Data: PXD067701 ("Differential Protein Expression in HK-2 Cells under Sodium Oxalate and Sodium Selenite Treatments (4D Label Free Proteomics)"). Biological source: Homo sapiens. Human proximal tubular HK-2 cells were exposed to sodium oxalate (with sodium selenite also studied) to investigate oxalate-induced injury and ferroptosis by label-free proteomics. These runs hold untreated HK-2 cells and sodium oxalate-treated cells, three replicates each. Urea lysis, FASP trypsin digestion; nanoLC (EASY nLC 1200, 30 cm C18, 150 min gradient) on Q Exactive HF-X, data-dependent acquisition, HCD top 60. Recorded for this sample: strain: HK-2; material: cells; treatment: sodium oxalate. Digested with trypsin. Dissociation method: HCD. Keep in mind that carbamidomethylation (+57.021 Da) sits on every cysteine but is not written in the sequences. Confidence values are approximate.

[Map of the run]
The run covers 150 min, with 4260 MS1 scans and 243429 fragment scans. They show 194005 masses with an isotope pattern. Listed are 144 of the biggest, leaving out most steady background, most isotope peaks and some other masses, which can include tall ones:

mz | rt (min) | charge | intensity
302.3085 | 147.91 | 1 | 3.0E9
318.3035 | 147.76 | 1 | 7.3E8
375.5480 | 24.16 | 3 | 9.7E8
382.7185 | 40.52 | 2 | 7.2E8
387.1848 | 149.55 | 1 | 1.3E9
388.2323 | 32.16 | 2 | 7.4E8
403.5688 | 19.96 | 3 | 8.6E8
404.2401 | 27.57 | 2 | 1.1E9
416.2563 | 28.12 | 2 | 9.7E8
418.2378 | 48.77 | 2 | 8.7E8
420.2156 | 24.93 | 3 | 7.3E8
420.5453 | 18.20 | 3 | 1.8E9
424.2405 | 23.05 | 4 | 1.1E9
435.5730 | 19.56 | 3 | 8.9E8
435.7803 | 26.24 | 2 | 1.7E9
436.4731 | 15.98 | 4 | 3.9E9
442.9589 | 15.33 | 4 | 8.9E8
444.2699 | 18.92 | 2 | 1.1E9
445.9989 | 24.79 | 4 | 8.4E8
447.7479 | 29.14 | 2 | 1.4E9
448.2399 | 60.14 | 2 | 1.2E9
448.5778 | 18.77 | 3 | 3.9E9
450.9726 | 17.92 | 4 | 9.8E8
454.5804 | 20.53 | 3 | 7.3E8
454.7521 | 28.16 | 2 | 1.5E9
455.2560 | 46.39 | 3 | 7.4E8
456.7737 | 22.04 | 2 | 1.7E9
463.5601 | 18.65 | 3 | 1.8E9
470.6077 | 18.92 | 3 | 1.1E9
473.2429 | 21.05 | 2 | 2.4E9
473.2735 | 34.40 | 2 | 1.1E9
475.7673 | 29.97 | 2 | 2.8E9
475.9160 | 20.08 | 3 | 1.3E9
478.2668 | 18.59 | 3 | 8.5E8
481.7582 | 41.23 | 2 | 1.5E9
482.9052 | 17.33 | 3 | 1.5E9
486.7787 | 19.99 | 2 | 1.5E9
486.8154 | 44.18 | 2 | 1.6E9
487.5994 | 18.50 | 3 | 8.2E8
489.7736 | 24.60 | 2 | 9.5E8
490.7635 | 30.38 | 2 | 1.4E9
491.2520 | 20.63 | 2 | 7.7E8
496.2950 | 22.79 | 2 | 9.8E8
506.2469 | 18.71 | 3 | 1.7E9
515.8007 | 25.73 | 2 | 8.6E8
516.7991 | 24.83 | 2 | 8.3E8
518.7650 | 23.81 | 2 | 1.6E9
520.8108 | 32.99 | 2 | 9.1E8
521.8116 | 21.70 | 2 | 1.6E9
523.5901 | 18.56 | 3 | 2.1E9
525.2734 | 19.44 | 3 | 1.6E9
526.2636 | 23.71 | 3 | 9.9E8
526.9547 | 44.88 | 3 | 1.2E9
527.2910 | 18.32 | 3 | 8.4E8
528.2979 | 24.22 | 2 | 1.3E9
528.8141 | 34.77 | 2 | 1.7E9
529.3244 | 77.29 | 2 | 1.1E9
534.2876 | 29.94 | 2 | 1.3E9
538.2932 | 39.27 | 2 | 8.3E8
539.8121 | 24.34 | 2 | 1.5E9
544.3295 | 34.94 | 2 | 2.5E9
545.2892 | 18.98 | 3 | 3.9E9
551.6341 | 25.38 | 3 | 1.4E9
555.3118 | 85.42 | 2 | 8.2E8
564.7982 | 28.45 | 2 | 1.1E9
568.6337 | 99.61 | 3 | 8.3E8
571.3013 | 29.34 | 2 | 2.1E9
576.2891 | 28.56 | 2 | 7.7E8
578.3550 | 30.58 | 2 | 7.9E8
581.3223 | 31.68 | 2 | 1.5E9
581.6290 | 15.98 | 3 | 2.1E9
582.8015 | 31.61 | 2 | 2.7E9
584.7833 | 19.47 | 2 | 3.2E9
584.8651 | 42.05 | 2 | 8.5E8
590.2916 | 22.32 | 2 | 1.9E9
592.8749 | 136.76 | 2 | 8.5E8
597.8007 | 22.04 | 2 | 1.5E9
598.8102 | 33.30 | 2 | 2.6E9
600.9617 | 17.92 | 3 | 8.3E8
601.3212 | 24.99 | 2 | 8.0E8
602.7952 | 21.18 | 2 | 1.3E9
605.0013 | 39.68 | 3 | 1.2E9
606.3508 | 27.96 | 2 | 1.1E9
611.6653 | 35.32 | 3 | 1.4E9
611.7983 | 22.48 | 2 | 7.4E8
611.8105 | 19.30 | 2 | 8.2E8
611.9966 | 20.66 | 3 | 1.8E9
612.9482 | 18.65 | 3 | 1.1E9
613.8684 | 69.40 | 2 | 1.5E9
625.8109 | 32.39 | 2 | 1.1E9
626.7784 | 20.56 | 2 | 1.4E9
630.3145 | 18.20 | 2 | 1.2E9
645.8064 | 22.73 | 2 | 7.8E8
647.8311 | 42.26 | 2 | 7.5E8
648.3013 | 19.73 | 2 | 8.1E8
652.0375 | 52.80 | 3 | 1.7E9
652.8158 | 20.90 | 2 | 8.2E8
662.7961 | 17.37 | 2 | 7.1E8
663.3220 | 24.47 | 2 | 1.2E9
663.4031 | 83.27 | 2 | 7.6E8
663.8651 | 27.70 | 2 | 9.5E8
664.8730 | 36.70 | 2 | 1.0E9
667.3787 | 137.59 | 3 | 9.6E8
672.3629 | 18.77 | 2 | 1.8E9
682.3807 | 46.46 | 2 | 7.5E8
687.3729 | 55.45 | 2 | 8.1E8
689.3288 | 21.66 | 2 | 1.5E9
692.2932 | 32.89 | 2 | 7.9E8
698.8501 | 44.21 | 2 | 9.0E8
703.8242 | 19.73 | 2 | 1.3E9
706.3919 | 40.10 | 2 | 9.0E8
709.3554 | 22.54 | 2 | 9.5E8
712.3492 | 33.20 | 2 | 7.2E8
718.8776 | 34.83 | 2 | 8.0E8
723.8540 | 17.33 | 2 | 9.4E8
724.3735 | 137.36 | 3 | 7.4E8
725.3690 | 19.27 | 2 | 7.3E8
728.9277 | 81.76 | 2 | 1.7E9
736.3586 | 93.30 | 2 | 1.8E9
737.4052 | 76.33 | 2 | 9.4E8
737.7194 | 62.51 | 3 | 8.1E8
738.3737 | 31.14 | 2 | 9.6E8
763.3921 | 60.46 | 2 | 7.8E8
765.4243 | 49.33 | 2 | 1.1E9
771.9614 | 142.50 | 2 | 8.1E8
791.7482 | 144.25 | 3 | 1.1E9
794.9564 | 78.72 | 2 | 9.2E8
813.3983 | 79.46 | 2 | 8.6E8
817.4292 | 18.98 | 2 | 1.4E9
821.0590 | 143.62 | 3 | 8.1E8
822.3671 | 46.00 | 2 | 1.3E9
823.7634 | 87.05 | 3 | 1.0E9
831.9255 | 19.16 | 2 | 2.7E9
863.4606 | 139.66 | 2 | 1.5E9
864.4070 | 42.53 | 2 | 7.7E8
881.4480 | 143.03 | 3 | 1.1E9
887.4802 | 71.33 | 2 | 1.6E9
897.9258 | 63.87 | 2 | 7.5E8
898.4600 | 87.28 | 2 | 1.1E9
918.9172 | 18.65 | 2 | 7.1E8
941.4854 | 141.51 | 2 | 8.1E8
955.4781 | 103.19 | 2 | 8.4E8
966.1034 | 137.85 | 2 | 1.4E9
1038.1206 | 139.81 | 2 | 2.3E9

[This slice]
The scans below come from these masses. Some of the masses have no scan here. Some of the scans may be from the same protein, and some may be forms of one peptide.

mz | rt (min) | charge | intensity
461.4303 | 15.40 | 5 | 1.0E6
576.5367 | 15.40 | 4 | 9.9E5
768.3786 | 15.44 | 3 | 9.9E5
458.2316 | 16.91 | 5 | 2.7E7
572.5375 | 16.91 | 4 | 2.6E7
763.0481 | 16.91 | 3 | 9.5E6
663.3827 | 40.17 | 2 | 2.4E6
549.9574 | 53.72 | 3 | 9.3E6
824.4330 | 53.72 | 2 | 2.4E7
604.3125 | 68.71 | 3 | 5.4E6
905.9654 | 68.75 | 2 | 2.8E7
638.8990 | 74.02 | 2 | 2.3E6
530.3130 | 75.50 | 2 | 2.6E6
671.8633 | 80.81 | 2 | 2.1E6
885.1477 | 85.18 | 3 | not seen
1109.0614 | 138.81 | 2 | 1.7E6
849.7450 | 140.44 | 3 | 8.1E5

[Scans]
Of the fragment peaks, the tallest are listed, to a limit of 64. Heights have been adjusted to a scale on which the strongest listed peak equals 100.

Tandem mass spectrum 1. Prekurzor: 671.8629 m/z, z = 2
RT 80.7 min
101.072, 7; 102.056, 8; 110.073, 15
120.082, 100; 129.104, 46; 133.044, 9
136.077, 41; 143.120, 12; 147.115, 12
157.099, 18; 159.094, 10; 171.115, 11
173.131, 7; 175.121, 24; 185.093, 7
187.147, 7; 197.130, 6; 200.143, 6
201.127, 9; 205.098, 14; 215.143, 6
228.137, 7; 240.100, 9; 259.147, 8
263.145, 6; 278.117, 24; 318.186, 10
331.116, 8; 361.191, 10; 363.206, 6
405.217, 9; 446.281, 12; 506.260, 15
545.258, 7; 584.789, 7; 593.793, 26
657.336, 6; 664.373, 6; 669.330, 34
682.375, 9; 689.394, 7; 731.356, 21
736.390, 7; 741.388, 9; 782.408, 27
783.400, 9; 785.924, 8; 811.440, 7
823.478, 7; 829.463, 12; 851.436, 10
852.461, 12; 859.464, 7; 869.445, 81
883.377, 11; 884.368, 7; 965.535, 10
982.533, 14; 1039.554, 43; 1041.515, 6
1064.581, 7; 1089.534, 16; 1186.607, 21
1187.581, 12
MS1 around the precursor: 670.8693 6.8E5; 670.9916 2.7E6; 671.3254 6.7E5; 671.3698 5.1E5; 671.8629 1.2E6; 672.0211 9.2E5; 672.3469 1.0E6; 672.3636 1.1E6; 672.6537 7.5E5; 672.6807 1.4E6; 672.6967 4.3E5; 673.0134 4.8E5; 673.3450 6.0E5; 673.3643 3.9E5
Suggested sequence: GVFGLSLYTTER
Probability correct: 0.99
From: Transformer-2 protein homolog beta (TRA2B, P62995) (or a close relative)
Identified fragments: y1 (175.121), y3 (405.217), y4 (506.260), y5 (669.330), y6 (782.408), y7 (869.445), y8 (982.533), y10 (1186.607), b2 (157.099), b4 (361.191), b10 (1039.554), y7-H2O (851.436), a2 (129.104), internal-GL-CO (143.120), internal-GL (171.115), internal-LS-CO (173.131), internal-LS (201.127), internal-FG (205.098), internal-FGL (318.186), E immonium (102.056), F immonium (120.082), Y immonium (136.077)

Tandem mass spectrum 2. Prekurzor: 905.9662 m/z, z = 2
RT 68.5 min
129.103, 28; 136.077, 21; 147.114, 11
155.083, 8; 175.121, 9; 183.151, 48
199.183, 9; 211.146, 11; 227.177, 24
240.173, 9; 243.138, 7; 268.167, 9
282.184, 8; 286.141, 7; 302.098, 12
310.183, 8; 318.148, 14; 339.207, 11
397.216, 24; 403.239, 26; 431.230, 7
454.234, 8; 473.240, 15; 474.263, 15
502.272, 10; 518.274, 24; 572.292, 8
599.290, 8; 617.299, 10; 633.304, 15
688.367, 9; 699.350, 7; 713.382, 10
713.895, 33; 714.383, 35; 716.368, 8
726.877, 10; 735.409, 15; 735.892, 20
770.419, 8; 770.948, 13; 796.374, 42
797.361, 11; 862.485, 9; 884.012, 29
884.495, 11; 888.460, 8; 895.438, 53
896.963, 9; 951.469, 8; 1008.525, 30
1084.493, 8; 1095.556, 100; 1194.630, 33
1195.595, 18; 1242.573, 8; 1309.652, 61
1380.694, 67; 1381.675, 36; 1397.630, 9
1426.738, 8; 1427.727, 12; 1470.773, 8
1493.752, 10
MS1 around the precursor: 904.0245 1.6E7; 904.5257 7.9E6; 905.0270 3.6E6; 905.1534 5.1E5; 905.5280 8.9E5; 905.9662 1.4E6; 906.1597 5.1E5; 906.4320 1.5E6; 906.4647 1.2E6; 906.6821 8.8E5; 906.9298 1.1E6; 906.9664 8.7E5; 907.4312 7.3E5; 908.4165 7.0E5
Suggested sequence: YGPIADVSIVYDQQSR
Probability correct: 0.99
From: Transformer-2 protein homolog beta (TRA2B, P62995)
Identified fragments: y1 (175.121), y4 (518.274), y5 (633.304), y6 (796.374), y7 (895.438), y8 (1008.525), y9 (1095.556), y10 (1194.630), y11 (1309.652), y12 (1380.694), b3 (318.148), b4 (431.230), b5 (502.272), b6 (617.299), b7 (716.368), b6-H2O (599.290), a4 (403.239), precursor-H2O 2+ (896.963), internal-GP (155.083), internal-PI-CO (183.151), internal-PI (211.146), internal-GPI (268.167), internal-PIA (282.184), internal-ADV (286.141), internal-GPIA (339.207), internal-PIAD (397.216), Y immonium (136.077)

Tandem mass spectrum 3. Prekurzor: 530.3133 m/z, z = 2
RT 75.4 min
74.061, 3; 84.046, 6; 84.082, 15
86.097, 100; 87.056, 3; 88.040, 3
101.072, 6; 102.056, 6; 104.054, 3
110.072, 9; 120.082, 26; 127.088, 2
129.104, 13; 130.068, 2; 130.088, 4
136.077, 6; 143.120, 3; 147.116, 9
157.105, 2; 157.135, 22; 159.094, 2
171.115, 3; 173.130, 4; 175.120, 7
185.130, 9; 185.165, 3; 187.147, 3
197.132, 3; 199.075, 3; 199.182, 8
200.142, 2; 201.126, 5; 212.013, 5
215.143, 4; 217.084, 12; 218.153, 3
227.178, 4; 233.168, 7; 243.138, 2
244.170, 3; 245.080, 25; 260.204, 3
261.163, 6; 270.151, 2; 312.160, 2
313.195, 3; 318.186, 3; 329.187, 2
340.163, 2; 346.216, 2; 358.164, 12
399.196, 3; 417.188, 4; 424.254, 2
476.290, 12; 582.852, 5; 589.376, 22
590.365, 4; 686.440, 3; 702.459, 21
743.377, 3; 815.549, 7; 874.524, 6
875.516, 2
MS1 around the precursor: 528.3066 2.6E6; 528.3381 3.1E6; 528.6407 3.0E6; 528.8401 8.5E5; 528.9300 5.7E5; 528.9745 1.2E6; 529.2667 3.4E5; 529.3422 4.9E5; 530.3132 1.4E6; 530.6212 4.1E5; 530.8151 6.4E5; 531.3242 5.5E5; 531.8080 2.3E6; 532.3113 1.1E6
Suggested sequence: DEILLSLTR
Probability correct: 0.98
From: Protein O-glucosyltransferase 3 (POGLUT3, Q7Z4H8)
Identified fragments: y1 (175.120), y4 (476.290), y5 (589.376), y6 (702.459), y7 (815.549), b2 (245.080), b3 (358.164), a1 (88.040), a2 (217.084), internal-LS-CO (173.130), internal-LT-CO (187.147), internal-LT-H2O (197.132), internal-IL-CO (199.182), internal-LS (201.126), internal-LT (215.143), internal-IL (227.178), internal-EI (243.138), T immonium (74.061), E-H2O immonium (84.046), L/I immonium (86.097), E immonium (102.056)

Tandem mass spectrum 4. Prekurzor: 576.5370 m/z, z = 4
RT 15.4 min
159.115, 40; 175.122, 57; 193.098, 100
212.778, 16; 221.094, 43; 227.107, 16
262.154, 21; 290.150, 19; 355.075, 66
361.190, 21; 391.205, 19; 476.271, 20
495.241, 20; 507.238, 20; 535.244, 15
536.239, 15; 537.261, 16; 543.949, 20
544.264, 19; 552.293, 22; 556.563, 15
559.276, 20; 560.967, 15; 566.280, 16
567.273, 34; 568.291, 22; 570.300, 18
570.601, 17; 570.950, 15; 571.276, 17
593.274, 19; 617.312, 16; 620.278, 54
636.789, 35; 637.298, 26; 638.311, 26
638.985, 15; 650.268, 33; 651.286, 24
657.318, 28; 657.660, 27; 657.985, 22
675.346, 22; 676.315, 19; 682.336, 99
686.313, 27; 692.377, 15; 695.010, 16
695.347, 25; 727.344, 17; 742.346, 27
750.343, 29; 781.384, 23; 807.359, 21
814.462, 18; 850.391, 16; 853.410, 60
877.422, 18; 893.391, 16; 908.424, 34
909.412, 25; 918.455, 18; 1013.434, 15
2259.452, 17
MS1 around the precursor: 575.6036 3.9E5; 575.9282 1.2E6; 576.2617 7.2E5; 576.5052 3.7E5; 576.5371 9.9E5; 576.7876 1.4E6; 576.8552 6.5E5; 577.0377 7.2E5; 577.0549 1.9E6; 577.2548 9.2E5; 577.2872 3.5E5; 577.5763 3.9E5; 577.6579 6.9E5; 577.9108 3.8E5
Suggested sequence: GYLGPPHQGPPM[Oxidation]HHVPGHESR
Probability correct: 0.98
From: Cleavage stimulation factor subunit 2 (CSTF2, P33240)
Identified fragments: y1 (175.122), y2 (262.154), y6 (682.336), y7 (781.384), y8 (918.455), y13 2+ (727.344), y16 2+ (908.424), y18 3+ (657.318), y19 3+ (695.010), b2 (221.094), b4 (391.205), b18 3+ (638.311), y5-H2O (567.273), y10-NH3 2+ (593.274), y13-CH4SO 2+ (695.347), a2 (193.098)

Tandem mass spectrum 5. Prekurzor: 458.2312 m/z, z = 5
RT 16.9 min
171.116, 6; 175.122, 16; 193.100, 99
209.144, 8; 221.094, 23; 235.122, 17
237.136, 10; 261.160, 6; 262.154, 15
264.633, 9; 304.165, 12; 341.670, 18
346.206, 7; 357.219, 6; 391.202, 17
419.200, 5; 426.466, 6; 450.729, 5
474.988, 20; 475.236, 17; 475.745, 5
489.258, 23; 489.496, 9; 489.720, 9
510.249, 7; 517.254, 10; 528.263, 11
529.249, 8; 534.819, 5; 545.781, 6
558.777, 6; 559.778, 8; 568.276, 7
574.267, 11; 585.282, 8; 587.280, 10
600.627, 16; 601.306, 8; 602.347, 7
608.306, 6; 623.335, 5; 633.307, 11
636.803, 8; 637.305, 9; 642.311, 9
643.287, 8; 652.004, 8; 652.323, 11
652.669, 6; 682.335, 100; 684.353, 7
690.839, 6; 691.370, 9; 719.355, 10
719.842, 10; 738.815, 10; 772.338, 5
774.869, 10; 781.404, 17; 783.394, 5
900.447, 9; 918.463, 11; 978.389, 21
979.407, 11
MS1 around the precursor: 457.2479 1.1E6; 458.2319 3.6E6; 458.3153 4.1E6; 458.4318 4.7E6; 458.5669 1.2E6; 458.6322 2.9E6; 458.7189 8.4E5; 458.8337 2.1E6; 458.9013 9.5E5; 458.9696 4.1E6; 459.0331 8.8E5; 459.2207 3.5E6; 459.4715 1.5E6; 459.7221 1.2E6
Against scan 4, the neutral mass is about 16.00 Da lighter. The peaks in common include scan 4's b2, b4, y1, y2, y6 and y8. Shifted by that mass, divided by the ion's charge: scan 4's y13 2+ to 719.355.
Suggested sequence: GYLGPPHQGPPMHHVPGHESR
Probability correct: 0.99
From: Cleavage stimulation factor subunit 2 (CSTF2, P33240)
Identified fragments: y1 (175.122), y2 (262.154), y4 2+ (264.633), y5 (585.282), y6 (682.335), y6 2+ (341.670), y7 (781.404), y8 (918.463), y9 2+ (528.263), y11 2+ (642.311), y12 2+ (690.839), y13 2+ (719.355), y16 2+ (900.447), y16 3+ (600.627), b2 (221.094), b4 (391.202), y4-H2O (510.249), y8-H2O 2+ (450.729), y11-H2O 2+ (633.307), y14-NH3 2+ (774.869), a2 (193.100), internal-LG (171.116), internal-HV-CO (209.144), internal-PH (235.122), internal-HV (237.136), internal-PPHQG (517.254)

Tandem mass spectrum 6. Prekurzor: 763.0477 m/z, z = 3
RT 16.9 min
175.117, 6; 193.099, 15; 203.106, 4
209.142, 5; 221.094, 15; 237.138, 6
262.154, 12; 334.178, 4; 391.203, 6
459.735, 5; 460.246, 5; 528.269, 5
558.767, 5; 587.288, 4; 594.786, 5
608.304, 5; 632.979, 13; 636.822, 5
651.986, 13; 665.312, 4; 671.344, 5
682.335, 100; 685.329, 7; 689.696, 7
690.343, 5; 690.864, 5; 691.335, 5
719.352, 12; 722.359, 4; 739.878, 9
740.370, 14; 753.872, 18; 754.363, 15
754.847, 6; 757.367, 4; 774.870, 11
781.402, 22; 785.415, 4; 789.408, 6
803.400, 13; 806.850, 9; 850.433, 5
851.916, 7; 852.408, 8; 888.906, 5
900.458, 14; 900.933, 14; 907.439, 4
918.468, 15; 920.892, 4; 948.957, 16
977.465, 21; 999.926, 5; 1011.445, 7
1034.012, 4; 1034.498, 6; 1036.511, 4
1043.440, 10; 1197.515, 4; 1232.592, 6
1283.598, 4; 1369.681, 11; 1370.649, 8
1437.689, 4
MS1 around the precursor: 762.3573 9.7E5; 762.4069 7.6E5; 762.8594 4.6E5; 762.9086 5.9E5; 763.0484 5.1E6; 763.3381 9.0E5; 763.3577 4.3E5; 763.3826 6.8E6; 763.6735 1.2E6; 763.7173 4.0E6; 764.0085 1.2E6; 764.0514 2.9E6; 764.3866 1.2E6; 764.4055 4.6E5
Same neutral mass as scan 5, at another charge and at about the same time. Shared peaks include scan 5's b4, y1, y2, y6, y7, y8, y9 2+ and y13 2+.
Suggested sequence: GYLGPPHQGPPMHHVPGHESR
Probability correct: 0.99
From: Cleavage stimulation factor subunit 2 (CSTF2, P33240)
Identified fragments: y1 (175.117), y2 (262.154), y6 (682.335), y7 (781.402), y8 (918.468), y8 2+ (459.735), y9 2+ (528.269), y11 (1283.598), y13 (1437.689), y13 2+ (719.352), y18 2+ (977.465), y18 3+ (651.986), y19 2+ (1034.012), b2 (221.094), b3 (334.178), b4 (391.203), b7 (722.359), b8 (850.433), b9 (907.439), b12 (1232.592), b13 (1369.681), b13 2+ (685.329), b14 2+ (753.872), b15 2+ (803.400), b16 2+ (851.916), b18 2+ (948.957), y6-NH3 (665.312), y8-H2O (900.458), y14-NH3 2+ (774.870), a2 (193.099), precursor-NH3 3+ (757.367), internal-HV-CO (209.142), internal-HV (237.138)

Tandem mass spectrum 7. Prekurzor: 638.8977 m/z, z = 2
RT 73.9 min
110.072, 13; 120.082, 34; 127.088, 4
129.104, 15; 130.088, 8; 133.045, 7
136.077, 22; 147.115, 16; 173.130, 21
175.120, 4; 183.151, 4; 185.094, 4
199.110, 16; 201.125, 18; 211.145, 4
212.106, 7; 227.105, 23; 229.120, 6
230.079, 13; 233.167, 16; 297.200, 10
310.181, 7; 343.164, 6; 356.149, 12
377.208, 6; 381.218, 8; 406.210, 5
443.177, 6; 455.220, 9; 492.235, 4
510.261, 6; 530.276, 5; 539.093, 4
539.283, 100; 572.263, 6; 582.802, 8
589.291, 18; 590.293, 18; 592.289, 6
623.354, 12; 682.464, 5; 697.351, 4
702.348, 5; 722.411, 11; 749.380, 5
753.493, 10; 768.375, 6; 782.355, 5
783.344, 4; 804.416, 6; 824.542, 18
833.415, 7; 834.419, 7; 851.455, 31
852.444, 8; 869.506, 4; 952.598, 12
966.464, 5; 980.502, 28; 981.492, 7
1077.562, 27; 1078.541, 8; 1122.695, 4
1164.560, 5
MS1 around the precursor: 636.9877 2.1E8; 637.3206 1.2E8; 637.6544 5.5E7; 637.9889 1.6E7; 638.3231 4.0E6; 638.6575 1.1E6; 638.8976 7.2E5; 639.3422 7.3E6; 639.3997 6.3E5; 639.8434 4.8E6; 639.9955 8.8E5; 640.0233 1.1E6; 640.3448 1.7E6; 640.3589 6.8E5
Suggested sequence: GPGLQAAVVLPVR
Probability correct: 0.90
From: Protein O-glucosyltransferase 3 (POGLUT3, Q7Z4H8)
Identified fragments: y1 (175.120), y6 (682.464), y7 (753.493), y8 (824.542), y9 (952.598), y11 (1122.695), b3 (212.106), a2 (127.088)

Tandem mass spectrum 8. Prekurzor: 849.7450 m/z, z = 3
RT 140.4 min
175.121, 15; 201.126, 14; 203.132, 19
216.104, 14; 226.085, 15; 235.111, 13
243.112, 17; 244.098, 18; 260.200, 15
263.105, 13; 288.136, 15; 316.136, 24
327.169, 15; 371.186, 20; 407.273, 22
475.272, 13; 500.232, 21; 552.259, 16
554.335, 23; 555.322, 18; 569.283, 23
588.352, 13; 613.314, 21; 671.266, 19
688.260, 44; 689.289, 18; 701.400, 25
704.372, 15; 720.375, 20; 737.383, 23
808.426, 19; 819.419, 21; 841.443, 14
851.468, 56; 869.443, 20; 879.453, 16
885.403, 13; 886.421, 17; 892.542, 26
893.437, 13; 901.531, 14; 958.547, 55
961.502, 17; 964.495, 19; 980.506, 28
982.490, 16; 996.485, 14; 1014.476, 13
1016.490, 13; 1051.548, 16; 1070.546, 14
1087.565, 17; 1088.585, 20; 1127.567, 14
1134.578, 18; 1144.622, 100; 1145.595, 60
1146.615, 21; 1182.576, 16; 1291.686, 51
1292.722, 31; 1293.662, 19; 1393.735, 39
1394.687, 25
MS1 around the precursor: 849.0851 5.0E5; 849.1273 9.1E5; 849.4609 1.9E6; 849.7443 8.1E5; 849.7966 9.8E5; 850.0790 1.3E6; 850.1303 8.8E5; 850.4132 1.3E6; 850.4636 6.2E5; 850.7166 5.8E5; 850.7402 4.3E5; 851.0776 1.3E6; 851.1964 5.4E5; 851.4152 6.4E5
Suggested sequence: WEENEPTQNQFGEGSLFFFLK
Probability correct: 0.99
From: Armadillo repeat-containing X-linked protein 3 (ARMCX3, Q9UH62)
Identified fragments: y2 (260.200), y3 (407.273), y4 (554.335), y5 (701.400), y7 (901.531), y8 (958.547), y9 (1087.565), y10 (1144.622), y11 (1291.686), b2 (316.136), b5 (688.260), y9-NH3 (1070.546), y10-NH3 (1127.567), a2 (288.136), internal-PTQ (327.169)

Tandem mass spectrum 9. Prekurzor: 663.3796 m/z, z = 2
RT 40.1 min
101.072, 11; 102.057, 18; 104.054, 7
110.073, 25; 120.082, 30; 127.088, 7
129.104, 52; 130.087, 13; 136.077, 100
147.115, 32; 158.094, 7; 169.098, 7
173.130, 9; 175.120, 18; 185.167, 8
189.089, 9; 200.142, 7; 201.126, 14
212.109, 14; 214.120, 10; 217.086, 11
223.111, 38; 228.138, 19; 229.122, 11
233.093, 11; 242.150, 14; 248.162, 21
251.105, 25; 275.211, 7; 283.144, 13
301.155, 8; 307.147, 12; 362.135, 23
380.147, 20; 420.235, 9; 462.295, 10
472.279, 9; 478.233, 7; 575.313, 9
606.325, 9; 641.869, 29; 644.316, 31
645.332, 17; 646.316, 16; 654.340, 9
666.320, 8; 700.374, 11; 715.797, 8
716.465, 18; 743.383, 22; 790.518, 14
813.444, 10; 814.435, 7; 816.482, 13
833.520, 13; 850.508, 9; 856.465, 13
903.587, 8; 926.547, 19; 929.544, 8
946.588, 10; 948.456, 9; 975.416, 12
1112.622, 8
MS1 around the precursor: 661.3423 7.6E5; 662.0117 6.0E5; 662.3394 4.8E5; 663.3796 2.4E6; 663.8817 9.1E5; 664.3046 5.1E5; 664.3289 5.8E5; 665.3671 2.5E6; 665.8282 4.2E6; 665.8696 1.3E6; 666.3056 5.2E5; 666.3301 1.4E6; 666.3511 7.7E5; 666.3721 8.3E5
Suggested sequence: TDYLTKSLKEK
Probability correct: 0.55
From: A-kinase anchor protein 11 (AKAP11, Q9UKA4), if the peptide is right
Identified fragments: y1 (147.115), y7 (833.520), y8 (946.588), b2 (217.086), b3 (380.147), y1-H2O (129.104), y1-NH3 (130.087), y7-NH3 (816.482), b3-H2O (362.135), a2 (189.089), E immonium (102.057), Y immonium (136.077)

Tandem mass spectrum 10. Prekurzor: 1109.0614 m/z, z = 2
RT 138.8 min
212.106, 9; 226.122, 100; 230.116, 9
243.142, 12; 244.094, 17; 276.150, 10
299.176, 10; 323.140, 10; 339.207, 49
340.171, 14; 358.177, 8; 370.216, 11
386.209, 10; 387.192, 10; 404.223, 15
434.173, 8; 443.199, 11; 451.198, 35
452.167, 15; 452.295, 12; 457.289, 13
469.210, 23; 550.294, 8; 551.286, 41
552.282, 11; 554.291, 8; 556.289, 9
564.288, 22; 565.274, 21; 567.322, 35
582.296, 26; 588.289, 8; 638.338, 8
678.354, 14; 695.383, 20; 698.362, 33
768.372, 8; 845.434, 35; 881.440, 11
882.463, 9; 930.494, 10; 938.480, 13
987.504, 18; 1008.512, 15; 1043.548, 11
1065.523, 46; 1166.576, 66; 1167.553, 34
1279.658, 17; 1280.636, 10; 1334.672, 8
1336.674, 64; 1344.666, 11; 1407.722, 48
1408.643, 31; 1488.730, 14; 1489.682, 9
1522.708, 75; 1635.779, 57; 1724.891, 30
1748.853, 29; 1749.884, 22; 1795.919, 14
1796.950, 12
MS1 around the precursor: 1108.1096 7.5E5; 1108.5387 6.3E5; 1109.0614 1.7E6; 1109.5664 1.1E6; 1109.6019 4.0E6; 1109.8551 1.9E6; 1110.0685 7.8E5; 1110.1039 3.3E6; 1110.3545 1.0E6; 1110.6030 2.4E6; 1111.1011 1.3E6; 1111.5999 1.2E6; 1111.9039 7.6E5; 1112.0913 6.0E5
Suggested sequence: ENPQLLDAGITGYFFFQEK
Probability correct: 0.99
From: Protein O-glucosyltransferase 3 (POGLUT3, Q7Z4H8)
Identified fragments: y2 (276.150), y3 (404.223), y4 (551.286), y5 (698.362), y6 (845.434), y7 (1008.512), y8 (1065.523), y9 (1166.576), y10 (1279.658), y11 (1336.674), y12 (1407.722), y13 (1522.708), y14 (1635.779), y17 2+ (987.504), b2 (244.094), b4 (469.210), b5 (582.296), b6 (695.383), b8 (881.440), b9 (938.480), y3-H2O (386.209), y3-NH3 (387.192), y16-NH3 2+ (930.494), b3-H2O (323.140), b4-H2O (451.198), b5-H2O (564.288), b5-NH3 (565.274), b6-NH3 (678.354), b16-H2O (1795.919), internal-NP (212.106), internal-PQ (226.122), internal-PQL (339.207), internal-PQLL (452.295), internal-PQLLD (567.322)

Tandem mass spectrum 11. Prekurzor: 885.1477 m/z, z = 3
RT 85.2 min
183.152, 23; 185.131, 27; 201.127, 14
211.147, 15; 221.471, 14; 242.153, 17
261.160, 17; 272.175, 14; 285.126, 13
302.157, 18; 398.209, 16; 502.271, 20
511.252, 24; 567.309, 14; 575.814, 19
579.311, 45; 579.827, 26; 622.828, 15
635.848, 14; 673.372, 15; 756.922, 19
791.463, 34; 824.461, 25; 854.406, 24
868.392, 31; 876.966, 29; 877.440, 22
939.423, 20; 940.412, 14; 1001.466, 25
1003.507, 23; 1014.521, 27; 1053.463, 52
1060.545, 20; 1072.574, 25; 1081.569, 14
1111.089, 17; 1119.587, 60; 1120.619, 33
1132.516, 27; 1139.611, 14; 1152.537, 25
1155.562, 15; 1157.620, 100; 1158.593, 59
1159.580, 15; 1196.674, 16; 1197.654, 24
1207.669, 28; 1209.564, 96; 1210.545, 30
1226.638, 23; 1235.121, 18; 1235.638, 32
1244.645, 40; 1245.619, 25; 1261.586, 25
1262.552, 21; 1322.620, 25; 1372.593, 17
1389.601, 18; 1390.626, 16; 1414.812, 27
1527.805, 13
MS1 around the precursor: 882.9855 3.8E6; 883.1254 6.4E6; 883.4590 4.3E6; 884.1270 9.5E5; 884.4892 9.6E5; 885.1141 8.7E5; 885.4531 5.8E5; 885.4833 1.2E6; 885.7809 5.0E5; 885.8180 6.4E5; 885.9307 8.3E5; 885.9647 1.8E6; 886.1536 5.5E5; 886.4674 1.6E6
Suggested sequence: AIGSSPLGSGEGLLGLSPGPN[Deamidated]GHSHLLK
Probability correct: 0.80
From: Isoform 2 of Ribonucleoprotein PTB-binding 1 (RAVER1, Q8IY67-2) (or a close relative), if the peptide is right
Identified fragments: y7 (791.463), y9 2+ (502.271), y10 (1060.545), y11 (1157.620), y11 2+ (579.311), y12 (1244.645), y12 2+ (622.828), y15 (1527.805), y21 2+ (1014.521), y23 2+ (1119.587), y26 2+ (1235.121), b2 (185.131), b3 (242.153), y11-H2O (1139.611), y12-H2O (1226.638), y23-NH3 2+ (1111.089), y25-H2O 2+ (1197.654), b5-H2O (398.209), b27-NH3 2+ (1245.619)

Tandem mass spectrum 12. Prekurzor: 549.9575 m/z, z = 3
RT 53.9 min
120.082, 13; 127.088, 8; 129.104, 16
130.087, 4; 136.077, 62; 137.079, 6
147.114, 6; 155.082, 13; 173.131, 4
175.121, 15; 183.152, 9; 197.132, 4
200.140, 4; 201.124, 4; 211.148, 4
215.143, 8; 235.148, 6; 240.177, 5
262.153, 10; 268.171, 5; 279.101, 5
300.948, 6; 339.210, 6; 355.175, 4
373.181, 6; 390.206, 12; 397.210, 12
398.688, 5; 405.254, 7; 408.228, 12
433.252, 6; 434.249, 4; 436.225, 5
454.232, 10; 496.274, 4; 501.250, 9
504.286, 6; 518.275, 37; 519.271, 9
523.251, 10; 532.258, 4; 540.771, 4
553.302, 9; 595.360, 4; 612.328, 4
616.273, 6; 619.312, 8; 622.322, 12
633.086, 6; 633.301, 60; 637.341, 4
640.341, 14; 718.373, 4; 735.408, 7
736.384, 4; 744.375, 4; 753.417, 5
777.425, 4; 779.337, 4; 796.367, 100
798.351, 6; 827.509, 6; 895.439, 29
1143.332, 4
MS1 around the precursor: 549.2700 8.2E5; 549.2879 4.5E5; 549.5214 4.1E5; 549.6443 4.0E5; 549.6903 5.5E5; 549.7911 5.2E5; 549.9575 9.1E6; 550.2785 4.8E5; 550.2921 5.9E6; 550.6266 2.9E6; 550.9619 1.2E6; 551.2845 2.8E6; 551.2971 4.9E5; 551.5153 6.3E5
Against scan 2, this peptide measures about 163.07 Da lighter. Shared peaks include that scan's y1, y4, y5, y6 and y7. Moved by the same mass: scan 2's b3 to 155.082 (b2 here), b4 to 268.171 (b3 here), b5 to 339.210 (b4 here), b6 to 454.232 (b5 here), b7 to 553.302 (b6 here).
Suggested sequence: GPIADVSIVYDQQSR
Probability correct: 0.99
From: Transformer-2 protein homolog beta (TRA2B, P62995)
Identified fragments: y1 (175.121), y2 (262.153), y3 (390.206), y4 (518.275), y5 (633.301), y6 (796.367), y6 2+ (398.688), y7 (895.439), b2 (155.082), b3 (268.171), b4 (339.210), b5 (454.232), b6 (553.302), b7 (640.341), b8 (753.417), y3-NH3 (373.181), y4-NH3 (501.250), y5-NH3 (616.273), y6-NH3 (779.337), b5-H2O (436.225), b7-H2O (622.322), b8-H2O (735.408), a2 (127.088), a3 (240.177), internal-SI-CO (173.131), internal-PI-CO (183.152), internal-SI (201.124), internal-PI (211.148), internal-YD (279.101), internal-PIAD (397.210), Y immonium (136.077), Y immonium isotope (137.079)

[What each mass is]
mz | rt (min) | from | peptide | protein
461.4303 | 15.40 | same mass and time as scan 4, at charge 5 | GYLGPPHQGPPM[Oxidation]HHVPGHESR | CSTF2
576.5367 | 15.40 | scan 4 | GYLGPPHQGPPM[Oxidation]HHVPGHESR | CSTF2
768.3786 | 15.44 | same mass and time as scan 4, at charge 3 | GYLGPPHQGPPM[Oxidation]HHVPGHESR | CSTF2
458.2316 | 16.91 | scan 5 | GYLGPPHQGPPMHHVPGHESR | CSTF2
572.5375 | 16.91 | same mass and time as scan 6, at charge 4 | GYLGPPHQGPPMHHVPGHESR | CSTF2
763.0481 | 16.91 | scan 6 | GYLGPPHQGPPMHHVPGHESR | CSTF2
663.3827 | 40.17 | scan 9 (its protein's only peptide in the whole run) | TDYLTKSLKEK (uncertain) | AKAP11, if the peptide is right (rests on one peptide)
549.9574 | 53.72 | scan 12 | GPIADVSIVYDQQSR | TRA2B
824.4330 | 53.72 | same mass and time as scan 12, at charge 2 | GPIADVSIVYDQQSR | TRA2B
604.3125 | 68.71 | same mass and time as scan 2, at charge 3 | YGPIADVSIVYDQQSR | TRA2B
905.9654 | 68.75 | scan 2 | YGPIADVSIVYDQQSR | TRA2B
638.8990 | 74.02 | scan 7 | GPGLQAAVVLPVR | POGLUT3
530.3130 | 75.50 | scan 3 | DEILLSLTR | POGLUT3
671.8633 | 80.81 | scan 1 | GVFGLSLYTTER | TRA2B (or a close relative)
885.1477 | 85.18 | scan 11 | AIGSSPLGSGEGLLGLSPGPN[Deamidated]GHSHLLK (uncertain) | RAVER1 (or a close relative), if the peptide is right
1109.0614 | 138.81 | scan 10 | ENPQLLDAGITGYFFFQEK | POGLUT3
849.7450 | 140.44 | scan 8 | WEENEPTQNQFGEGSLFFFLK | ARMCX3

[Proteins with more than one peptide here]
- Scans 1, 2 and 12: 3 peptides of Transformer-2 protein homolog beta (TRA2B, P62995). These scans cover residues 121-132 and 141-156 of its 288 residues. 1 of the peptides could also come from a close relative.
- Scans 3, 7 and 10: 3 peptides of Protein O-glucosyltransferase 3 (POGLUT3, Q7Z4H8). These scans cover residues 36-48, 219-227 and 331-349 of its 507 residues.